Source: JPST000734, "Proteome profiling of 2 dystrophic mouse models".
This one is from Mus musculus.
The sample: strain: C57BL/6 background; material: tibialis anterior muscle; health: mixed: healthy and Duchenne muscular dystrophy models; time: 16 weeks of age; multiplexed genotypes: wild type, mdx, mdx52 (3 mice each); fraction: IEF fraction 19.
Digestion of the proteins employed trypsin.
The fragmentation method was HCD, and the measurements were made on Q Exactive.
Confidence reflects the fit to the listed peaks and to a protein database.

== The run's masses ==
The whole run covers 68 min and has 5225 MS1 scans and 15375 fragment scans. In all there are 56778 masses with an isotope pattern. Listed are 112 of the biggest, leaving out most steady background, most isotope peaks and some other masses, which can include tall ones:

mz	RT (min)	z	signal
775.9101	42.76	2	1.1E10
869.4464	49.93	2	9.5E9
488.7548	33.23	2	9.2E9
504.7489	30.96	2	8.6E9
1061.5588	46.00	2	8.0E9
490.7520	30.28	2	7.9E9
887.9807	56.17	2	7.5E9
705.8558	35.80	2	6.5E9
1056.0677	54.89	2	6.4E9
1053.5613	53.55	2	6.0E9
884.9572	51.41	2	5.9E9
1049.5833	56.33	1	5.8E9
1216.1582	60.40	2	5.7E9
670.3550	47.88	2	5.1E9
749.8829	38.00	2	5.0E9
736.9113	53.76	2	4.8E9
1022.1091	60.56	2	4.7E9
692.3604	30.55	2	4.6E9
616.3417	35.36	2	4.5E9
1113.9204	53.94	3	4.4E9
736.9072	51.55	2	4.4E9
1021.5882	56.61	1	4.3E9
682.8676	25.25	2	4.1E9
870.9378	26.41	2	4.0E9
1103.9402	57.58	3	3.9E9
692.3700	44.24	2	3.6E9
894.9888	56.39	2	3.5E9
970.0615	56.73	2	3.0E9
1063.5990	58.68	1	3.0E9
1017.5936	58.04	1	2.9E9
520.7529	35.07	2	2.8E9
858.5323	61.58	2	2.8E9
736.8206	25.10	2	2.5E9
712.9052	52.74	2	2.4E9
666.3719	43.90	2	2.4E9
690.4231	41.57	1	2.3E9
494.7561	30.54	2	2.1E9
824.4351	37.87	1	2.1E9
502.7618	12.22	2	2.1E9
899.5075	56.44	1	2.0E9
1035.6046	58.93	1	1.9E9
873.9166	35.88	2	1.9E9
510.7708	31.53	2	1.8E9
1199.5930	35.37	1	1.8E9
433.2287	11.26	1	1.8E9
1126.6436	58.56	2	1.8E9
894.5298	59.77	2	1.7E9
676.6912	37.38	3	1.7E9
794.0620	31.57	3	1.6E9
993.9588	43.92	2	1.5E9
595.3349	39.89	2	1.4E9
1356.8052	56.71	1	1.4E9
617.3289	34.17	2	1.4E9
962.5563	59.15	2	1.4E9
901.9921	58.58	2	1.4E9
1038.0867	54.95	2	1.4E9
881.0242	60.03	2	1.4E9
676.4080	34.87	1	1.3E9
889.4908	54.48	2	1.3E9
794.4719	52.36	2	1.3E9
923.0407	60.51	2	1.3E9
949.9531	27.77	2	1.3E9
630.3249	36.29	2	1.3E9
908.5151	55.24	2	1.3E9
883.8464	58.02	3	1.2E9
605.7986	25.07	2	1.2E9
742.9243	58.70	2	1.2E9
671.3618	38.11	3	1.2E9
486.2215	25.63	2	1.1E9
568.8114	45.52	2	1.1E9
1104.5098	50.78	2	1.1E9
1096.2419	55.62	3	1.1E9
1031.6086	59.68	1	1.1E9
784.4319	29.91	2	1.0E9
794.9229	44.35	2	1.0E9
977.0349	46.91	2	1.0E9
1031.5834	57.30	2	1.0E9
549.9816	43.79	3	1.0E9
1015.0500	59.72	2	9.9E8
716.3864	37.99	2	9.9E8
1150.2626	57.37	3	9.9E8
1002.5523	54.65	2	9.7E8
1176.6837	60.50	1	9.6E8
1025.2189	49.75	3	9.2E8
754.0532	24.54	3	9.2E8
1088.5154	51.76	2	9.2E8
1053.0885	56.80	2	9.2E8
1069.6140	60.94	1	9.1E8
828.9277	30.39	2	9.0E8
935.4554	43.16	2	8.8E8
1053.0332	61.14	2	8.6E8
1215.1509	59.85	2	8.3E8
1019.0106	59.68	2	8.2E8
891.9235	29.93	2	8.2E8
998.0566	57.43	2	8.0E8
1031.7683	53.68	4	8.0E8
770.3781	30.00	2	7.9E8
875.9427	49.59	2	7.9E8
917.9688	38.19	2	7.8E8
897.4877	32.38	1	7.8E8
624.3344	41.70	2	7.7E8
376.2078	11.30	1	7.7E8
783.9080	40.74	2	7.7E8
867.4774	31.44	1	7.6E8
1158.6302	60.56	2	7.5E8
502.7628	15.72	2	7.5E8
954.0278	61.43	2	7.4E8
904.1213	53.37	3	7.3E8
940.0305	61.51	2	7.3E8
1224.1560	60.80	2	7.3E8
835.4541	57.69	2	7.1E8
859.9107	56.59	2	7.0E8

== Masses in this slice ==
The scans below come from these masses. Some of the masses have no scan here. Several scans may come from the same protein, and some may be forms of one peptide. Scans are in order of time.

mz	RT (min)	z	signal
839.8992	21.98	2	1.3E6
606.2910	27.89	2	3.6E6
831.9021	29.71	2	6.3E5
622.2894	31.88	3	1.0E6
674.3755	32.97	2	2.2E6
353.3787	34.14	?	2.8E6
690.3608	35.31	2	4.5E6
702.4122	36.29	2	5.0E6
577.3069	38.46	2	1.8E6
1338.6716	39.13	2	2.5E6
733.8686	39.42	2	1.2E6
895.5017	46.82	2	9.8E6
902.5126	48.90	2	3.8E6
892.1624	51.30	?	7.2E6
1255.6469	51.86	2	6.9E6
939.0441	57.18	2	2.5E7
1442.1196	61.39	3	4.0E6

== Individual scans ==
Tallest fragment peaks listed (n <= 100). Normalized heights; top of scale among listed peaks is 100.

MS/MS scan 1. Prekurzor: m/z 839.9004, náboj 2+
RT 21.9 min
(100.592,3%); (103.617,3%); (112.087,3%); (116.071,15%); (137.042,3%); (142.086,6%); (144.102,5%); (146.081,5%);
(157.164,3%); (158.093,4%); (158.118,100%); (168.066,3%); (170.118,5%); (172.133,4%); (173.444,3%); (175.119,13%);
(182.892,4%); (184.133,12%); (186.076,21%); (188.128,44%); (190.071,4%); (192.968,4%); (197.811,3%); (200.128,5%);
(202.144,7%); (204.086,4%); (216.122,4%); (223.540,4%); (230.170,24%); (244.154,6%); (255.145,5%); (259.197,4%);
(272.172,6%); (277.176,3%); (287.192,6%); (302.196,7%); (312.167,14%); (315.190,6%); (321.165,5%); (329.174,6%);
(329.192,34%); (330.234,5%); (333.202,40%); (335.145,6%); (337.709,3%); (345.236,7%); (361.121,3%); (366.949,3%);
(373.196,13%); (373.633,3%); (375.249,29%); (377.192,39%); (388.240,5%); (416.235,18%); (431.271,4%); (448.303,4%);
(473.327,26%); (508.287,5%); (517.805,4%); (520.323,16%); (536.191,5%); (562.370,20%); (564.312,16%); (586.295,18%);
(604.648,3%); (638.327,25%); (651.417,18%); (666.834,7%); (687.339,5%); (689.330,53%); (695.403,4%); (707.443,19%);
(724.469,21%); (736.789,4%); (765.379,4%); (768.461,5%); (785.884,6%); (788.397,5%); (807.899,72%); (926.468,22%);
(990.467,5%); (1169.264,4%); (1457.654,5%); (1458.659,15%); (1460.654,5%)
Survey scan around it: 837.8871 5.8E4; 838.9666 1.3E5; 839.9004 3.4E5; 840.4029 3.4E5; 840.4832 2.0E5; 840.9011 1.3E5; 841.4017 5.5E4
Matched peaks: 175.119 is y1, 272.172 is y2, 329.192 is y3, 586.295 is y6, 687.339 is y7, 990.467 is y10, 287.192 is b1, 416.235 is b2, 689.330 is b5, 788.397 is b6, 158.093 is y1-NH3, 255.145 is y2-NH3, 312.167 is y3-NH3, 926.468 is y10-CH4SO, 259.197 is a1, 388.240 is a2, 807.899 is prec-CH4SO++, 112.087 is imm R-NH3, 230.170 is cleaved tag
Peptide: [TMT6plex]-GETGDVGM[Oxidation]TGAEGPR
Estimated probability: 99%
Source protein: Adiponectin (Adipoq, Q60994)

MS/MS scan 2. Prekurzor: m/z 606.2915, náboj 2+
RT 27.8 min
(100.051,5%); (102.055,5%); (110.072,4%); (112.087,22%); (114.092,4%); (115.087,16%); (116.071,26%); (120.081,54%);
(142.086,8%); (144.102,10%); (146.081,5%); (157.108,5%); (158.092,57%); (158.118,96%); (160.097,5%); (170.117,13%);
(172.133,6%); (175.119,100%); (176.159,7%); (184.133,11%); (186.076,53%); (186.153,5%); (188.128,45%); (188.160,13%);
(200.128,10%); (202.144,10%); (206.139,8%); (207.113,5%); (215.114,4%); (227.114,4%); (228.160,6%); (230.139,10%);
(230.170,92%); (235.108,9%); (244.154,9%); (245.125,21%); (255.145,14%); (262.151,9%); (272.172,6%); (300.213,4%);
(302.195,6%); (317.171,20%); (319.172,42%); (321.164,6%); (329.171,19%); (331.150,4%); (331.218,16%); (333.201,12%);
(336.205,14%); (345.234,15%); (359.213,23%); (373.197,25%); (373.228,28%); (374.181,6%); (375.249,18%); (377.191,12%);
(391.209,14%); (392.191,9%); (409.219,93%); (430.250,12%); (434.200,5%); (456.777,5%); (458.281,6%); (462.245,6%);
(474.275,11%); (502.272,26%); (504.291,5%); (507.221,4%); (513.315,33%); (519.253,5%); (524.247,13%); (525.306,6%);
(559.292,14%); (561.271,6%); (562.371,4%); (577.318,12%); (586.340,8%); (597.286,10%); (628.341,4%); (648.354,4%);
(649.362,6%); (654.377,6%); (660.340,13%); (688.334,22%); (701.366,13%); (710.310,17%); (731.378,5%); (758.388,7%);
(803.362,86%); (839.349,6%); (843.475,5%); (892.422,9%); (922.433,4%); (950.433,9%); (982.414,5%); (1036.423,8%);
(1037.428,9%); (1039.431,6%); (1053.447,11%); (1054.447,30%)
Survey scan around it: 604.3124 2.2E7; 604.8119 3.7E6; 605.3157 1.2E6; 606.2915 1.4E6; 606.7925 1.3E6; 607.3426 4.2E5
Matched peaks: 175.119 is y1, 262.151 is y2, 409.219 is y3, 524.247 is y4, 710.310 is y6, 839.349 is y7, 373.228 is b1, 502.272 is b2, 559.292 is b3, 688.334 is b4, 803.362 is b5, 950.433 is b6, 157.108 is y1-H2O, 158.092 is y1-NH3, 245.125 is y2-NH3, 391.209 is y3-H2O, 392.191 is y3-NH3, 507.221 is y4-NH3, 345.234 is a1, 474.275 is a2, 660.340 is a4, 922.433 is a6, 597.286 is prec-H2O++, 102.055 is imm E, 112.087 is imm R-NH3, 120.081 is imm F, 230.170 is cleaved tag
Peptide: [TMT6plex]-E[Methyl]EGEDFSR
Estimated probability: 80%
Alternative assignments: [TMT6plex]-EE[Methyl]GEDFSR (confidence 10%)
The peaks do not settle the modification site.
Source protein: Histidine rich calcium binding protein (Hrc, G5E8J6)

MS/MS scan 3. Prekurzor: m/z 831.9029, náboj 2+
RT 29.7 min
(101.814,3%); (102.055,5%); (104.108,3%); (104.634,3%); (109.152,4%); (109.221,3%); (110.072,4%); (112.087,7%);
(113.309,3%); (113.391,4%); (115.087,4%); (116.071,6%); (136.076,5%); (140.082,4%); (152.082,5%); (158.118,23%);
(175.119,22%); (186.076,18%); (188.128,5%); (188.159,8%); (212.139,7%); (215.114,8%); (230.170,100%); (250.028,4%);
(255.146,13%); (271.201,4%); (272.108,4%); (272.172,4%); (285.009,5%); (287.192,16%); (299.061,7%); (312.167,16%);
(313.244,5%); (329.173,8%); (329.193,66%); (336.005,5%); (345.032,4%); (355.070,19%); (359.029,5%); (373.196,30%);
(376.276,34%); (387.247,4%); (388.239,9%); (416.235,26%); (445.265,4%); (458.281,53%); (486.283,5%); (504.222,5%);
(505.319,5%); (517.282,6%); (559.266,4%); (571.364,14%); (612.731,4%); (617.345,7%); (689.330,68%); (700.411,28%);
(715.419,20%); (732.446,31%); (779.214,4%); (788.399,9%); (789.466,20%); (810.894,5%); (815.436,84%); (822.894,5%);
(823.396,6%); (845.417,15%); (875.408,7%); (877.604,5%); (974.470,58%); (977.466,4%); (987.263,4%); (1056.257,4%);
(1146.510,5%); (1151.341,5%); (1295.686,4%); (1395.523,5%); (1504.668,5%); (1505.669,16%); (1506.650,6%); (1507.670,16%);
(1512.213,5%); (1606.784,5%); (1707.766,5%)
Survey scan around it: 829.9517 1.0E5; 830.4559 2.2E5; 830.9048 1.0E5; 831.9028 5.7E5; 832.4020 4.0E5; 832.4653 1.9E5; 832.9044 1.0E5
Against scan 1, this peptide measures about 15.99 Da lighter. Recurring here: scan 1's b1, b2, b5, b6, y1, y2 and y3. Moved by the same mass: scan 1's y10 to 974.470.
Matched peaks: 175.119 is y1, 272.172 is y2, 329.193 is y3, 875.408 is y9, 974.470 is y10, 1146.510 is y12, 287.192 is b1, 416.235 is b2, 517.282 is b3, 689.330 is b5, 788.399 is b6, 845.417 is b7, 255.146 is y2-NH3, 312.167 is y3-NH3, 388.239 is a2, 822.894 is prec-H2O++, 102.055 is imm E, 112.087 is imm R-NH3, 230.170 is cleaved tag, 823.396 is prec-H2O++ M+1
Peptide: [TMT6plex]-GETGDVGMTGAEGPR
Estimated probability: 99%
Source protein: Adiponectin (Adipoq, Q60994)

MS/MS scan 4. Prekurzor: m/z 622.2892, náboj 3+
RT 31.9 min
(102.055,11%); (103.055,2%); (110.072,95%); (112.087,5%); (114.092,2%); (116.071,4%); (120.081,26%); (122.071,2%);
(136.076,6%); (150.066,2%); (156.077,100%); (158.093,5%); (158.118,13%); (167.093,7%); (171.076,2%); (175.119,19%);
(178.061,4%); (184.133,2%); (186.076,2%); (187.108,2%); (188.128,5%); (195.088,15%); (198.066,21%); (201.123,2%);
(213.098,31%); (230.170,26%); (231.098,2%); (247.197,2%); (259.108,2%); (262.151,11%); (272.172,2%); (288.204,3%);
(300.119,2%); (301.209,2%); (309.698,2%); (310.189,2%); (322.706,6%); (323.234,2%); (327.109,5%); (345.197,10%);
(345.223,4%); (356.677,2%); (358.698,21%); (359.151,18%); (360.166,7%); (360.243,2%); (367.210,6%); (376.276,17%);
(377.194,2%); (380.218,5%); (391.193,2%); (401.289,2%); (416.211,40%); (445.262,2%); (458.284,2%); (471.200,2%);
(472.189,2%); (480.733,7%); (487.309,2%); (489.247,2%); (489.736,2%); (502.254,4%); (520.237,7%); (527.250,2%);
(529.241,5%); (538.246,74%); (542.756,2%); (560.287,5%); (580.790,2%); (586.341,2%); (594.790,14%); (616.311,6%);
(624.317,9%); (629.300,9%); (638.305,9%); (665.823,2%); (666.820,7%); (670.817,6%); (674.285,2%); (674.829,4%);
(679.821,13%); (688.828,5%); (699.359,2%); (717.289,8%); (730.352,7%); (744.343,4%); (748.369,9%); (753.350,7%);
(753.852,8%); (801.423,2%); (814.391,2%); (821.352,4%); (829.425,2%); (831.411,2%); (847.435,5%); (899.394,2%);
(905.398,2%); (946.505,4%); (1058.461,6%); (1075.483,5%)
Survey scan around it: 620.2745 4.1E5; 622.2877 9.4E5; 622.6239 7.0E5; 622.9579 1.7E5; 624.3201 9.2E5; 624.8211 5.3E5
Matched peaks: 156.077 is y1, 213.098 is y2, 360.166 is y3, 905.398 is y8, 301.209 is b1, 358.698 is b5++, 831.411 is b6, 416.211 is b6++, 480.733 is b7++, 1075.483 is b8, 538.246 is b8++, 594.790 is b9++, 638.305 is b10++, 688.828 is b11++, 753.350 is b12++, 195.088 is y2-H2O, 471.200 is y4-H2O, 699.359 is b5-NH3, 814.391 is b6-NH3, 1058.461 is b8-NH3, 529.241 is b8-H2O++, 629.300 is b10-H2O++, 679.821 is b11-H2O++, 744.343 is b12-H2O++, 360.243 is a2, 201.123 is internal-IS, 231.098 is internal-TE, 102.055 is imm E, 110.072 is imm H, 112.087 is imm R-NH3, 120.081 is imm F, 230.170 is cleaved tag, 753.852 is b12++ M+1
Peptide: [TMT6plex]-ASRGDDEDISTEFGH
Estimated probability: 99%
Source protein: Histidine rich calcium binding protein (Hrc, G5E8J6)

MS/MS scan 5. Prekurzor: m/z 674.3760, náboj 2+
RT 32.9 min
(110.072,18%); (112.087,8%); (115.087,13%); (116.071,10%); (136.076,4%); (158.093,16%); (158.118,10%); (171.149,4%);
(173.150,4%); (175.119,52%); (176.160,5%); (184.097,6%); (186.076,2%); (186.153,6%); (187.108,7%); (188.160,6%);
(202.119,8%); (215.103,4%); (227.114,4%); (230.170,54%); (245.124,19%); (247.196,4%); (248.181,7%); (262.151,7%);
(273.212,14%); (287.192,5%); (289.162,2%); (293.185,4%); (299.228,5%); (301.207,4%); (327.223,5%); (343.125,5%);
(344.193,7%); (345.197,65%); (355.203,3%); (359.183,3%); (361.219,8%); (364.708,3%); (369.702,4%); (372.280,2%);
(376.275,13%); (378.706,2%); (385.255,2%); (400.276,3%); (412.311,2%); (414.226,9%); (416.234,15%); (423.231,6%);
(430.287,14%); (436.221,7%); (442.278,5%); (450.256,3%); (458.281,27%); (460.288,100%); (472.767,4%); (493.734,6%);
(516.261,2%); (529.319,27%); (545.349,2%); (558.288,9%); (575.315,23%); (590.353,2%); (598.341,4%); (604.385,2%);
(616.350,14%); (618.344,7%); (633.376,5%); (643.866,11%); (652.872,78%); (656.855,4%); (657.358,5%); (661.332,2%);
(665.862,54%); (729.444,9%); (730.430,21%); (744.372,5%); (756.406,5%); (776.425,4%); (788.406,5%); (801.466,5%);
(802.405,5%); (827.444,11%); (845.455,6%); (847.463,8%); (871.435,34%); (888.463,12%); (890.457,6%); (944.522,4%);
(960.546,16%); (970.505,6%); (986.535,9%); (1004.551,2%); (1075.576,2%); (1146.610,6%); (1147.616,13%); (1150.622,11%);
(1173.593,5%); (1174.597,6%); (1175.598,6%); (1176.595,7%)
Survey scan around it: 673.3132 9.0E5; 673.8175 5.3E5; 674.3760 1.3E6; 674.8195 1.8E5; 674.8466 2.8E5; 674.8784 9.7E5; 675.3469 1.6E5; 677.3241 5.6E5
Matched peaks: 175.119 is y1, 262.151 is y2, 361.219 is y3, 460.288 is y4, 575.315 is y5, 345.197 is b1, 458.281 is b2, 529.319 is b3, 616.350 is b4, 888.463 is b6, 158.093 is y1-NH3, 245.124 is y2-NH3, 344.193 is y3-NH3, 442.278 is y4-H2O, 558.288 is y5-NH3, 802.405 is y7-NH3, 986.535 is y9-NH3, 598.341 is b4-H2O, 756.406 is b5-NH3, 378.706 is b5-NH3++, 871.435 is b6-NH3, 436.221 is b6-NH3++, 970.505 is b7-NH3, 430.287 is a2, 665.862 is prec-NH3++, 187.108 is internal-VS, 215.103 is internal-DV, 112.087 is imm R-NH3, 230.170 is cleaved tag
Peptide: [TMT6plex]-DLASR[Deamidated]DVVSR
Estimated probability: 90%
Source protein: Succinate dehydrogenase [ubiquinone] flavoprotein subunit, mitochondrial (Sdha, Q8K2B3)

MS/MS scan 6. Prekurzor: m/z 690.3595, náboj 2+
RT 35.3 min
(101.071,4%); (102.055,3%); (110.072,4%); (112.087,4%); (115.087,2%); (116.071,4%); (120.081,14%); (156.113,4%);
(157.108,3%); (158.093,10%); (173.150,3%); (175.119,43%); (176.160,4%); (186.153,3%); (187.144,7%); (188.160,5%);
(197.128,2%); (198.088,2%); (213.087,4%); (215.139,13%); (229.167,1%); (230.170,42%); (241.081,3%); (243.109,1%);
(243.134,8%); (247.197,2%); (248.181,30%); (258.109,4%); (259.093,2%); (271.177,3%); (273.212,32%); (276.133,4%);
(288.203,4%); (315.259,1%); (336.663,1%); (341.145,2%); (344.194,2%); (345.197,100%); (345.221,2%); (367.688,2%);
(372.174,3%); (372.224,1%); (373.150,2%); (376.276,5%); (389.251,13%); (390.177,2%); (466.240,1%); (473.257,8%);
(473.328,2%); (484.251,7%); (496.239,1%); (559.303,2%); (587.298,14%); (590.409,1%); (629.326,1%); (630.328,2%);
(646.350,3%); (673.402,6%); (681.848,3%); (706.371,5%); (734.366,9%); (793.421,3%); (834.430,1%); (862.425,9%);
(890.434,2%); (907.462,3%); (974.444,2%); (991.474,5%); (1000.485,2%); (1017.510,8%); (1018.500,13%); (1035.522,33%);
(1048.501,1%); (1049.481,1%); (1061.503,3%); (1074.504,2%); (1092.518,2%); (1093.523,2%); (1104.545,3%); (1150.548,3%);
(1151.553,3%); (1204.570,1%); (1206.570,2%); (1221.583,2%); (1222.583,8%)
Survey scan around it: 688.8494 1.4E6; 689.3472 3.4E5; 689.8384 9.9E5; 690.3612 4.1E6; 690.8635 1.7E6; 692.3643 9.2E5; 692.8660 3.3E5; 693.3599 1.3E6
Matched peaks: 175.119 is y1, 288.203 is y2, 389.251 is y3, 646.350 is y5, 793.421 is y6, 907.462 is y7, 1035.522 is y8, 345.197 is b1, 473.257 is b2, 587.298 is b3, 734.366 is b4, 862.425 is b5, 991.474 is b6, 1092.518 is b7, 157.108 is y1-H2O, 158.093 is y1-NH3, 271.177 is y2-NH3, 372.224 is y3-NH3, 629.326 is y5-NH3, 890.434 is y7-NH3, 1017.510 is y8-H2O, 1018.500 is y8-NH3, 974.444 is b6-NH3, 1074.504 is b7-H2O, 559.303 is a3, 706.371 is a4, 834.430 is a5, 681.848 is prec-NH3++, 187.144 is internal-TL-CO, 197.128 is internal-TL-H2O, 215.139 is internal-TL, 243.109 is internal-QN, 258.109 is internal-QE, 276.133 is internal-FQ, 390.177 is internal-QNF, 101.071 is imm Q, 102.055 is imm E, 112.087 is imm R-NH3, 120.081 is imm F, 230.170 is cleaved tag, 1093.523 is b7 M+1
Peptide: [TMT6plex]-N[Deamidated]QNFQETLR
Estimated probability: 99%
Source protein: Protein unc-45 homolog B (Unc45b, Q8CGY6)

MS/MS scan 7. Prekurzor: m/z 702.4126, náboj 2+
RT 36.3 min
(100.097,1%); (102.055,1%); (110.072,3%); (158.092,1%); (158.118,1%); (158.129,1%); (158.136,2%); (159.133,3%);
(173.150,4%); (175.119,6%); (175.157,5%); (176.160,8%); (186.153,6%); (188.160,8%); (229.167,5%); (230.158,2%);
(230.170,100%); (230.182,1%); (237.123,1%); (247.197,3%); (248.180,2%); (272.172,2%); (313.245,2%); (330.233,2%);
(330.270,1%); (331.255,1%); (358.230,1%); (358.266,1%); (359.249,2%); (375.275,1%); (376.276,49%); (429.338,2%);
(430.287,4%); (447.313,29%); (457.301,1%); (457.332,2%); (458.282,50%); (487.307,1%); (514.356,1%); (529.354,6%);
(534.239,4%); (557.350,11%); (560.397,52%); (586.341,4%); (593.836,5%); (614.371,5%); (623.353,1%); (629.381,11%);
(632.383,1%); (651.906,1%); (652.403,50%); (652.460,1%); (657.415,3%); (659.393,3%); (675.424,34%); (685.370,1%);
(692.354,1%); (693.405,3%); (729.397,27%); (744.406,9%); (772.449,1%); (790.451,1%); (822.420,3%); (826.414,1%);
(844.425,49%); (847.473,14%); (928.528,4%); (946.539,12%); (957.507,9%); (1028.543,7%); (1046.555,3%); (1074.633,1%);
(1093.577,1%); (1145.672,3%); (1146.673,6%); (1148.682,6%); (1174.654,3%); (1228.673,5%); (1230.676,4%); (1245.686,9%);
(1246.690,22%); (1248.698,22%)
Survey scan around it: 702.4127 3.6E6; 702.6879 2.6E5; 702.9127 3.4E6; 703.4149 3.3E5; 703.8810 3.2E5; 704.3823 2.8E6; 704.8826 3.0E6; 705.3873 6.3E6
Matched peaks: 376.276 is y1, 447.313 is y2, 560.397 is y3, 675.424 is y4, 790.451 is y5, 847.473 is y6, 946.539 is y7, 458.282 is b1, 557.350 is b2, 614.371 is b3, 729.397 is b4, 844.425 is b5, 957.507 is b6, 1028.543 is b7, 358.266 is y1-H2O, 359.249 is y1-NH3, 657.415 is y4-H2O, 928.528 is y7-H2O, 826.414 is b5-H2O, 430.287 is a1, 529.354 is a2, 693.405 is prec-H2O++, 230.170 is cleaved tag
Peptide: [TMT6plex]-K[Succinyl]VGDDIAK[TMT6plex]
Estimated probability: 90%
Source protein: Large ribosomal subunit protein uL11 (Rpl12, P35979)

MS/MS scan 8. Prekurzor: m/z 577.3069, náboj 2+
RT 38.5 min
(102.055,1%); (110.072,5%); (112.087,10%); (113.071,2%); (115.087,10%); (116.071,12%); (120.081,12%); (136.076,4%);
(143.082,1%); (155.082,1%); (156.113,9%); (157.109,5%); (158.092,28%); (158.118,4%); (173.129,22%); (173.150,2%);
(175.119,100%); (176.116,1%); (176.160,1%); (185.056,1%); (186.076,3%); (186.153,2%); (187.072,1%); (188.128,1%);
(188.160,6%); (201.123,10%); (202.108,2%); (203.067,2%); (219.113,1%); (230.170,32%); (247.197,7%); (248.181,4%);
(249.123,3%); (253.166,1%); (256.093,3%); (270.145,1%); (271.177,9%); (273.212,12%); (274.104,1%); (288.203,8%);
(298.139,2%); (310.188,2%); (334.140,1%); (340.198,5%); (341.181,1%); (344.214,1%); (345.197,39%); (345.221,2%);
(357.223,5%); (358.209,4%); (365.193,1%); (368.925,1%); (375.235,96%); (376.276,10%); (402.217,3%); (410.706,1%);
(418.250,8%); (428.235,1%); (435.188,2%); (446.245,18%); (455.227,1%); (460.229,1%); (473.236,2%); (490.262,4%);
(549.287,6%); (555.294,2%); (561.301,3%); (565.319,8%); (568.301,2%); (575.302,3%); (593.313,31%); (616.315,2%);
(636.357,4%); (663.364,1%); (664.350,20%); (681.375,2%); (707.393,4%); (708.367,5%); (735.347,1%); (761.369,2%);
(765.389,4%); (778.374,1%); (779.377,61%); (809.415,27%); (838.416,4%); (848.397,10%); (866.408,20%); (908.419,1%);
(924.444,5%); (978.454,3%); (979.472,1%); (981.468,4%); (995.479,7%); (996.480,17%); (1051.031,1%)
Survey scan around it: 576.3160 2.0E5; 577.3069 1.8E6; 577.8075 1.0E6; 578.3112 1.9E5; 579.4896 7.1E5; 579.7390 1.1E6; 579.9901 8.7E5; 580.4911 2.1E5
Matched peaks: 175.119 is y1, 288.203 is y2, 375.235 is y3, 490.262 is y4, 561.301 is y5, 708.367 is y6, 809.415 is y7, 345.197 is b1, 446.245 is b2, 593.313 is b3, 664.350 is b4, 779.377 is b5, 866.408 is b6, 157.109 is y1-H2O, 158.092 is y1-NH3, 271.177 is y2-NH3, 357.223 is y3-H2O, 358.209 is y3-NH3, 473.236 is y4-NH3, 428.235 is b2-H2O, 575.302 is b3-H2O, 761.369 is b5-H2O, 848.397 is b6-H2O, 418.250 is a2, 565.319 is a3, 636.357 is a4, 838.416 is a6, 568.301 is prec-H2O++, 173.129 is internal-SL-CO, 185.056 is internal-DS-H2O, 187.072 is internal-AD, 201.123 is internal-SL, 203.067 is internal-DS, 219.113 is internal-FA, 249.123 is internal-TF, 256.093 is internal-ADS-H2O, 274.104 is internal-ADS, 334.140 is internal-FAD, 435.188 is internal-TFAD, 112.087 is imm R-NH3, 120.081 is imm F, 230.170 is cleaved tag
Peptide: [TMT6plex]-DTFADSLR
Estimated probability: 99%
Source protein: N-acetylglucosamine-1-phosphotransferase subunits alpha/beta (Gnptab, Q69ZN6)

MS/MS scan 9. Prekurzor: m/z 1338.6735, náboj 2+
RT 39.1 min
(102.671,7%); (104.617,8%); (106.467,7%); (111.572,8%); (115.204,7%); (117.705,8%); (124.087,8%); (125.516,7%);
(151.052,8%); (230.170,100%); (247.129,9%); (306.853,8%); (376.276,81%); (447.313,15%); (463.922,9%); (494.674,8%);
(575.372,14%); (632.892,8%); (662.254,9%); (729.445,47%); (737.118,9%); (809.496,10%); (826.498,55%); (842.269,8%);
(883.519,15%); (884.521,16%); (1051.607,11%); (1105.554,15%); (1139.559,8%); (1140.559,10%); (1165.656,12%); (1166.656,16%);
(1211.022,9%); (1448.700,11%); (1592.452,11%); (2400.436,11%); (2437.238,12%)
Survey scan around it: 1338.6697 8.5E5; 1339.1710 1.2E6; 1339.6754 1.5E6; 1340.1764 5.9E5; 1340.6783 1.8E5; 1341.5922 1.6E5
Matched peaks: 376.276 is y1, 447.313 is y2, 575.372 is y4, 729.445 is y6, 826.498 is y7, 883.519 is y8, 1051.607 is y10, 1165.656 is y12, 230.170 is cleaved tag, 884.521 is y8 M+1, 1166.656 is y12 M+1
Peptide: [Acetyl]-AM[Oxidation]NYSAK[TMT6plex]DEVDGGPAGPPGGAAK[TMT6plex]
Estimated probability: 90%
Source protein: Cell cycle control protein 50A (Tmem30a, Q8VEK0)

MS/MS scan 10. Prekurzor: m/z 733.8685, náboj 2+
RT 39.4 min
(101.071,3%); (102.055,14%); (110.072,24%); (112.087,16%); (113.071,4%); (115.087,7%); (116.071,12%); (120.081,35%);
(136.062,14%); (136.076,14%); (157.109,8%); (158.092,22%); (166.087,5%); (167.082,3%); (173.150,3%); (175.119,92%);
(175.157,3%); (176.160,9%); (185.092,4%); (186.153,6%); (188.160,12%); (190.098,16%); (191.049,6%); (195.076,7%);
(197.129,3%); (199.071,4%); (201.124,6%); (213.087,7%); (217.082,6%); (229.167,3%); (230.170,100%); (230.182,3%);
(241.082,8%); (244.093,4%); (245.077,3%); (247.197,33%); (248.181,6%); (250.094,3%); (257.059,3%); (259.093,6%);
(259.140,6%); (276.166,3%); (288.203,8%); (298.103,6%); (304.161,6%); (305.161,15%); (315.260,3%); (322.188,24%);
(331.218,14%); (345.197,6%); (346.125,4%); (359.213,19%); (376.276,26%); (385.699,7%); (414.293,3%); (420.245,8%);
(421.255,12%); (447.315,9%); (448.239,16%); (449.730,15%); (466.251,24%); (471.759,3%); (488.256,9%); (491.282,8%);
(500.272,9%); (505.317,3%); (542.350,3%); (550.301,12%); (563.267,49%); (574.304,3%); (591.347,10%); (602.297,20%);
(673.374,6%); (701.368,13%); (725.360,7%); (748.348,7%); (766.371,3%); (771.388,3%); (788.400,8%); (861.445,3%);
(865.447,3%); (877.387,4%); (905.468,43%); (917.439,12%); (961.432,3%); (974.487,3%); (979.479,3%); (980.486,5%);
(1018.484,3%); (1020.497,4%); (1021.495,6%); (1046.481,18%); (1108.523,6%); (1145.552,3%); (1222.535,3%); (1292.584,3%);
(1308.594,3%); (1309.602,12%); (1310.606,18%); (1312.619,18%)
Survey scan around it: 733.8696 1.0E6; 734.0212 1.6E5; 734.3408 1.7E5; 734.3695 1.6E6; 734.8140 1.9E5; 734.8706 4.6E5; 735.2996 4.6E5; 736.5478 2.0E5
Matched peaks: 175.119 is y1, 322.188 is y2, 421.255 is y3, 550.301 is y4, 766.371 is y6, 865.447 is y7, 979.479 is y8, 1108.523 is y9, 359.213 is b1, 488.256 is b2, 602.297 is b3, 701.368 is b4, 788.400 is b5, 917.439 is b6, 1046.481 is b7, 1145.552 is b8, 157.109 is y1-H2O, 158.092 is y1-NH3, 305.161 is y2-NH3, 331.218 is a1, 574.304 is a3, 673.374 is a4, 1018.484 is a7, 725.360 is prec-NH3++, 346.125 is internal-SEE, 102.055 is imm E, 112.087 is imm R-NH3, 120.081 is imm F, 230.170 is cleaved tag
Peptide: [TMT6plex]-EENVSEEVFR
Estimated probability: 99%
Source protein: Histidine rich calcium binding protein (Hrc, G5E8J6)

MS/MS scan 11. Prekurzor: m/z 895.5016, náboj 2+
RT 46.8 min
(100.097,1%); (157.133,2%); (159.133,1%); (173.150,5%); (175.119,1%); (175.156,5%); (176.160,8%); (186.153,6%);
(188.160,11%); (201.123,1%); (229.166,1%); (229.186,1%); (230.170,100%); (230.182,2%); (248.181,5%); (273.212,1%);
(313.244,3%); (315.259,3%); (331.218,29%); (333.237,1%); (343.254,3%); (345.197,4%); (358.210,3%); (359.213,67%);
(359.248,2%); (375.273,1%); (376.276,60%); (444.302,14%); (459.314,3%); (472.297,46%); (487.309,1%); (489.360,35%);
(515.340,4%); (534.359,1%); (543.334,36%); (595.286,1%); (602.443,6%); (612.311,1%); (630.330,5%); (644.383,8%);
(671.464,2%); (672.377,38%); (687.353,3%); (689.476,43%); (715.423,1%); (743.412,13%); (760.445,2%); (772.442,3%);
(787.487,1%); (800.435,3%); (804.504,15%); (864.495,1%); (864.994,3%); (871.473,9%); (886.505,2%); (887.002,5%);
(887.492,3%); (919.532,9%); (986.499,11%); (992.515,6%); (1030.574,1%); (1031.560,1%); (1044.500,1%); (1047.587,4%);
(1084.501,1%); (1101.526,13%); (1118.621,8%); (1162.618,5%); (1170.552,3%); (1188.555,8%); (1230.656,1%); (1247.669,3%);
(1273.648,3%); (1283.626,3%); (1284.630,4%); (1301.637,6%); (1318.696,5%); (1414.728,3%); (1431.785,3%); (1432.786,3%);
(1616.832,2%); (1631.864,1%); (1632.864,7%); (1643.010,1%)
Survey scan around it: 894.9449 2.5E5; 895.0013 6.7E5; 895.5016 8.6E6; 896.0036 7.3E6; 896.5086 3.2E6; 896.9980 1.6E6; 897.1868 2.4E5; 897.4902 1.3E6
Matched peaks: 376.276 is y1, 489.360 is y2, 602.443 is y3, 689.476 is y4, 804.504 is y5, 919.532 is y6, 1047.587 is y7, 1118.621 is y8, 1247.669 is y9, 1318.696 is y10, 1431.785 is y11, 359.213 is b1, 472.297 is b2, 543.334 is b3, 672.377 is b4, 743.412 is b5, 871.473 is b6, 986.499 is b7, 1101.526 is b8, 1188.555 is b9, 1301.637 is b10, 1414.728 is b11, 359.248 is y1-NH3, 671.464 is y4-H2O, 1084.501 is b8-NH3, 1170.552 is b9-H2O, 1283.626 is b10-H2O, 331.218 is a1, 444.302 is a2, 515.340 is a3, 644.383 is a4, 715.423 is a5, 1273.648 is a10, 201.123 is internal-SI, 230.170 is cleaved tag, 1284.630 is b10-H2O M+1, 1432.786 is y11 M+1
Peptide: [TMT6plex]-ELAEAQDDSILK[TMT6plex]
Estimated probability: 99%
Source protein: ATP synthase F(0) complex subunit e, mitochondrial (Atp5me, Q06185)

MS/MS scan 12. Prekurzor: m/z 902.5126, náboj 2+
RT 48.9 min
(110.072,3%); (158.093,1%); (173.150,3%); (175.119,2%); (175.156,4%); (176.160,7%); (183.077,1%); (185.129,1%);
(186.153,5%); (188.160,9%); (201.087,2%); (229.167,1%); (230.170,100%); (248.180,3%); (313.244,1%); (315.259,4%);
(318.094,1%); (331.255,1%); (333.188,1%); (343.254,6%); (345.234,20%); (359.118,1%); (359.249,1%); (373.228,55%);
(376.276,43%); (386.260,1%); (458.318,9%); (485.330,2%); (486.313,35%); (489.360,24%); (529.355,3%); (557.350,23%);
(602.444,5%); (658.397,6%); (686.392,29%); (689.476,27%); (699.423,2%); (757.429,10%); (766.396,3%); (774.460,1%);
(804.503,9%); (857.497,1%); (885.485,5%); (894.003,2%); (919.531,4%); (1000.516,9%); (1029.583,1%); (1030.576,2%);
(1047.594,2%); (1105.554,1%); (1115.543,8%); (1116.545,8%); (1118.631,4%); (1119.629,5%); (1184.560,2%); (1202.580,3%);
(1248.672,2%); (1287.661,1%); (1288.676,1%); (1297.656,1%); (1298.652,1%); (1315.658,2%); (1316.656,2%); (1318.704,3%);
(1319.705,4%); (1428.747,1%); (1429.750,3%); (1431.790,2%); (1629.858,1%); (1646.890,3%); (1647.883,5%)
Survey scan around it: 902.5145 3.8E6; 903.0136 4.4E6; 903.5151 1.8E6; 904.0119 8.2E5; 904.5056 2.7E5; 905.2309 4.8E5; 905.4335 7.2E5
Against scan 11, the neutral mass is about 14.02 Da heavier. The peaks in common include scan 11's y3, y4, y5, y6, y7, y8, y10 and y11. Shifted by that mass: that scan's b1 to 373.228, b2 to 486.313, b3 to 557.350, b4 to 686.392, b5 to 757.429.
Matched peaks: 376.276 is y1, 489.360 is y2, 602.444 is y3, 689.476 is y4, 804.503 is y5, 919.531 is y6, 1047.594 is y7, 1118.631 is y8, 1318.704 is y10, 1431.790 is y11, 373.228 is b1, 486.313 is b2, 557.350 is b3, 686.392 is b4, 757.429 is b5, 885.485 is b6, 1000.516 is b7, 1115.543 is b8, 1202.580 is b9, 1315.658 is b10, 1428.747 is b11, 359.249 is y1-NH3, 1029.583 is y7-H2O, 1184.560 is b9-H2O, 1297.656 is b10-H2O, 345.234 is a1, 458.318 is a2, 529.355 is a3, 658.397 is a4, 857.497 is a6, 1287.661 is a10, 894.003 is prec-NH3++, 183.077 is internal-AE-H2O, 185.129 is internal-LA, 201.087 is internal-AE, 318.094 is internal-DDS, 359.118 is internal-QDD, 230.170 is cleaved tag, 1116.545 is b8 M+1, 1119.629 is y8 M+1, 1288.676 is a10 M+1, 1298.652 is b10-H2O M+1, 1316.656 is b10 M+1, 1319.705 is y10 M+1
Peptide: [TMT6plex]-E[Methyl]LAEAQDDSILK[TMT6plex]
Estimated probability: 90%
Source protein: ATP synthase F(0) complex subunit e, mitochondrial (Atp5me, Q06185)

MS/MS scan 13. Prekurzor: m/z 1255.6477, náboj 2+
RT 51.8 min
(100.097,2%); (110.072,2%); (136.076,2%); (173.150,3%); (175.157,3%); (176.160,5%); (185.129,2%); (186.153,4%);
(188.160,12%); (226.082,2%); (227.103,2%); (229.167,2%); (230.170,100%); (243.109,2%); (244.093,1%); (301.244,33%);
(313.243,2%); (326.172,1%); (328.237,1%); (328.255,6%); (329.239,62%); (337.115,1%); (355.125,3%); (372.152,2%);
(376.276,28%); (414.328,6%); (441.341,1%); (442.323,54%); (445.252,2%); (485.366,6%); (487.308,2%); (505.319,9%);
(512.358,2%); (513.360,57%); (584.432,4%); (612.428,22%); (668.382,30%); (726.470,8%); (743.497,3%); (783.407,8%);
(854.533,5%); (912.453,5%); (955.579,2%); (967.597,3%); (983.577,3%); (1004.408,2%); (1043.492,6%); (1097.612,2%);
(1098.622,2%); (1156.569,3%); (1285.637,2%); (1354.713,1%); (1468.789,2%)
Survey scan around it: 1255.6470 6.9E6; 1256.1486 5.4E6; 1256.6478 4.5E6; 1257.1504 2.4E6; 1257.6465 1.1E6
Matched peaks: 376.276 is y1, 505.319 is y2, 668.382 is y3, 783.407 is y4, 912.453 is y5, 1043.492 is y6, 1156.569 is y7, 329.239 is b1, 442.323 is b2, 513.360 is b3, 612.428 is b4, 726.470 is b5, 854.533 is b6, 983.577 is b7, 1097.612 is b8, 1354.713 is b10, 487.308 is y2-H2O, 301.244 is a1, 414.328 is a2, 485.366 is a3, 584.432 is a4, 955.579 is a7, 185.129 is internal-LA, 226.082 is internal-EN-H2O, 243.109 is internal-NQ, 244.093 is internal-EN, 372.152 is internal-NQE, 136.076 is imm Y, 230.170 is cleaved tag, 1098.622 is b8 M+1
Peptide: [TMT6plex]-VLAVNQENEQLMEDYEK[TMT6plex]
Estimated probability: 99%
Source protein: Alpha-actinin-1 (Actn1, Q7TPR4)

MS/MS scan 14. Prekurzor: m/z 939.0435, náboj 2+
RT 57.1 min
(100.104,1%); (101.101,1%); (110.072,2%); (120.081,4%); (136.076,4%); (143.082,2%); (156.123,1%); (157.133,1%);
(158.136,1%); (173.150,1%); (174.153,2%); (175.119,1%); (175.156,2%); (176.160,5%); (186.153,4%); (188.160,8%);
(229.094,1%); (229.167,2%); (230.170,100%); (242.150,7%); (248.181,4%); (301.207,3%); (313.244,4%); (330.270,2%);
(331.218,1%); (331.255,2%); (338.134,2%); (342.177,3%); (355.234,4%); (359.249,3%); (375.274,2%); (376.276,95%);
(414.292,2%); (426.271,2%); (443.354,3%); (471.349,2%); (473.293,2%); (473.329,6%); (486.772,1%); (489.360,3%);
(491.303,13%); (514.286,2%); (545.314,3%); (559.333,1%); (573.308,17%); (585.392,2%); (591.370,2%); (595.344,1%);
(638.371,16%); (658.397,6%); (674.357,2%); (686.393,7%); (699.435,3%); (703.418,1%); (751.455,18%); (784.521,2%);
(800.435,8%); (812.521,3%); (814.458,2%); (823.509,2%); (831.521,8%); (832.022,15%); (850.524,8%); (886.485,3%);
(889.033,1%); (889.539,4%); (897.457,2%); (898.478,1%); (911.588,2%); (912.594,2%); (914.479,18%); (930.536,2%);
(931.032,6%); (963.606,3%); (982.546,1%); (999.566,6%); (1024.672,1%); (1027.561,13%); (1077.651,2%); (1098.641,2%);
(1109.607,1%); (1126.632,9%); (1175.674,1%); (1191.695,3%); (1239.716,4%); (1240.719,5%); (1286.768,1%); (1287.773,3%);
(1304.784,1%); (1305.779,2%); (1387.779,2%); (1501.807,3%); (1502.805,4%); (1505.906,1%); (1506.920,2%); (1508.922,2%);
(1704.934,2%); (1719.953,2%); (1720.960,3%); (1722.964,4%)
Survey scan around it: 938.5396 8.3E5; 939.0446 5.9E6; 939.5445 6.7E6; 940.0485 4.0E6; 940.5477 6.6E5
Matched peaks: 376.276 is y1, 491.303 is y2, 638.371 is y3, 751.455 is y4, 850.524 is y5, 963.606 is y6, 1077.651 is y7, 1191.695 is y8, 1304.784 is y9, 573.308 is b2, 686.393 is b3, 800.435 is b4, 914.479 is b5, 1027.561 is b6, 514.286 is b6++, 1126.632 is b7, 1239.716 is b8, 1501.807 is b10, 359.249 is y1-NH3, 473.293 is y2-H2O, 1286.768 is y9-H2O, 897.457 is b5-NH3, 1109.607 is b7-NH3, 545.314 is a2, 658.397 is a3, 886.485 is a5, 999.566 is a6, 1098.641 is a7, 930.536 is prec-NH3++, 229.094 is internal-NN, 342.177 is internal-LNN, 120.081 is imm F, 230.170 is cleaved tag, 1240.719 is b8 M+1, 1305.779 is y9 M+1, 1502.805 is b10 M+1
Peptide: [TMT6plex]-DK[Succinyl]LNNLVLFDK[TMT6plex]
Estimated probability: 90%
Source protein: Small ribosomal subunit protein eS25 (Rps25, P62852)

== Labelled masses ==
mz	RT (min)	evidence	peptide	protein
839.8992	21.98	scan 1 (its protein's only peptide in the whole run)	[TMT6plex]-GETGDVGM[Oxidation]TGAEGPR	Adipoq (rests on one peptide)
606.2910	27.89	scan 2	[TMT6plex]-E[Methyl]EGEDFSR (site uncertain)	Hrc
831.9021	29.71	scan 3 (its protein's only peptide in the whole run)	[TMT6plex]-GETGDVGMTGAEGPR	Adipoq (rests on one peptide)
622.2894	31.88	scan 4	[TMT6plex]-ASRGDDEDISTEFGH	Hrc
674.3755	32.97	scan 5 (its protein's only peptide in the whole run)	[TMT6plex]-DLASR[Deamidated]DVVSR	Sdha (rests on one peptide)
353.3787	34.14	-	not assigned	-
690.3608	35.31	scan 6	[TMT6plex]-N[Deamidated]QNFQETLR	Unc45b
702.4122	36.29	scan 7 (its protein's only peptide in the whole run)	[TMT6plex]-K[Succinyl]VGDDIAK[TMT6plex]	Rpl12 (rests on one peptide)
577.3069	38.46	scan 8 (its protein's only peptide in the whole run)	[TMT6plex]-DTFADSLR	Gnptab (rests on one peptide)
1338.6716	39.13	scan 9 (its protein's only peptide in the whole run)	[Acetyl]-AM[Oxidation]NYSAK[TMT6plex]DEVDGGPAGPPGGAAK[TMT6plex]	Tmem30a (rests on one peptide)
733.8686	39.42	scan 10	[TMT6plex]-EENVSEEVFR	Hrc
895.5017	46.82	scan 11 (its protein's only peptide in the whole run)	[TMT6plex]-ELAEAQDDSILK[TMT6plex]	Atp5me (rests on one peptide)
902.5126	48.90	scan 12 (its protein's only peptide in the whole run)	[TMT6plex]-E[Methyl]LAEAQDDSILK[TMT6plex]	Atp5me (rests on one peptide)
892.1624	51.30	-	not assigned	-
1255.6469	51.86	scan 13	[TMT6plex]-VLAVNQENEQLMEDYEK[TMT6plex]	Actn1
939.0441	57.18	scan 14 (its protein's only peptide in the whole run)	[TMT6plex]-DK[Succinyl]LNNLVLFDK[TMT6plex]	Rps25 (rests on one peptide)
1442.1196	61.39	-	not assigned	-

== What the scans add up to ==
- Scans 2, 4 and 10: 3 peptides of Histidine rich calcium binding protein (Hrc, G5E8J6). These scans cover residues 75-82, 100-109 and 465-479 of its 738 residues.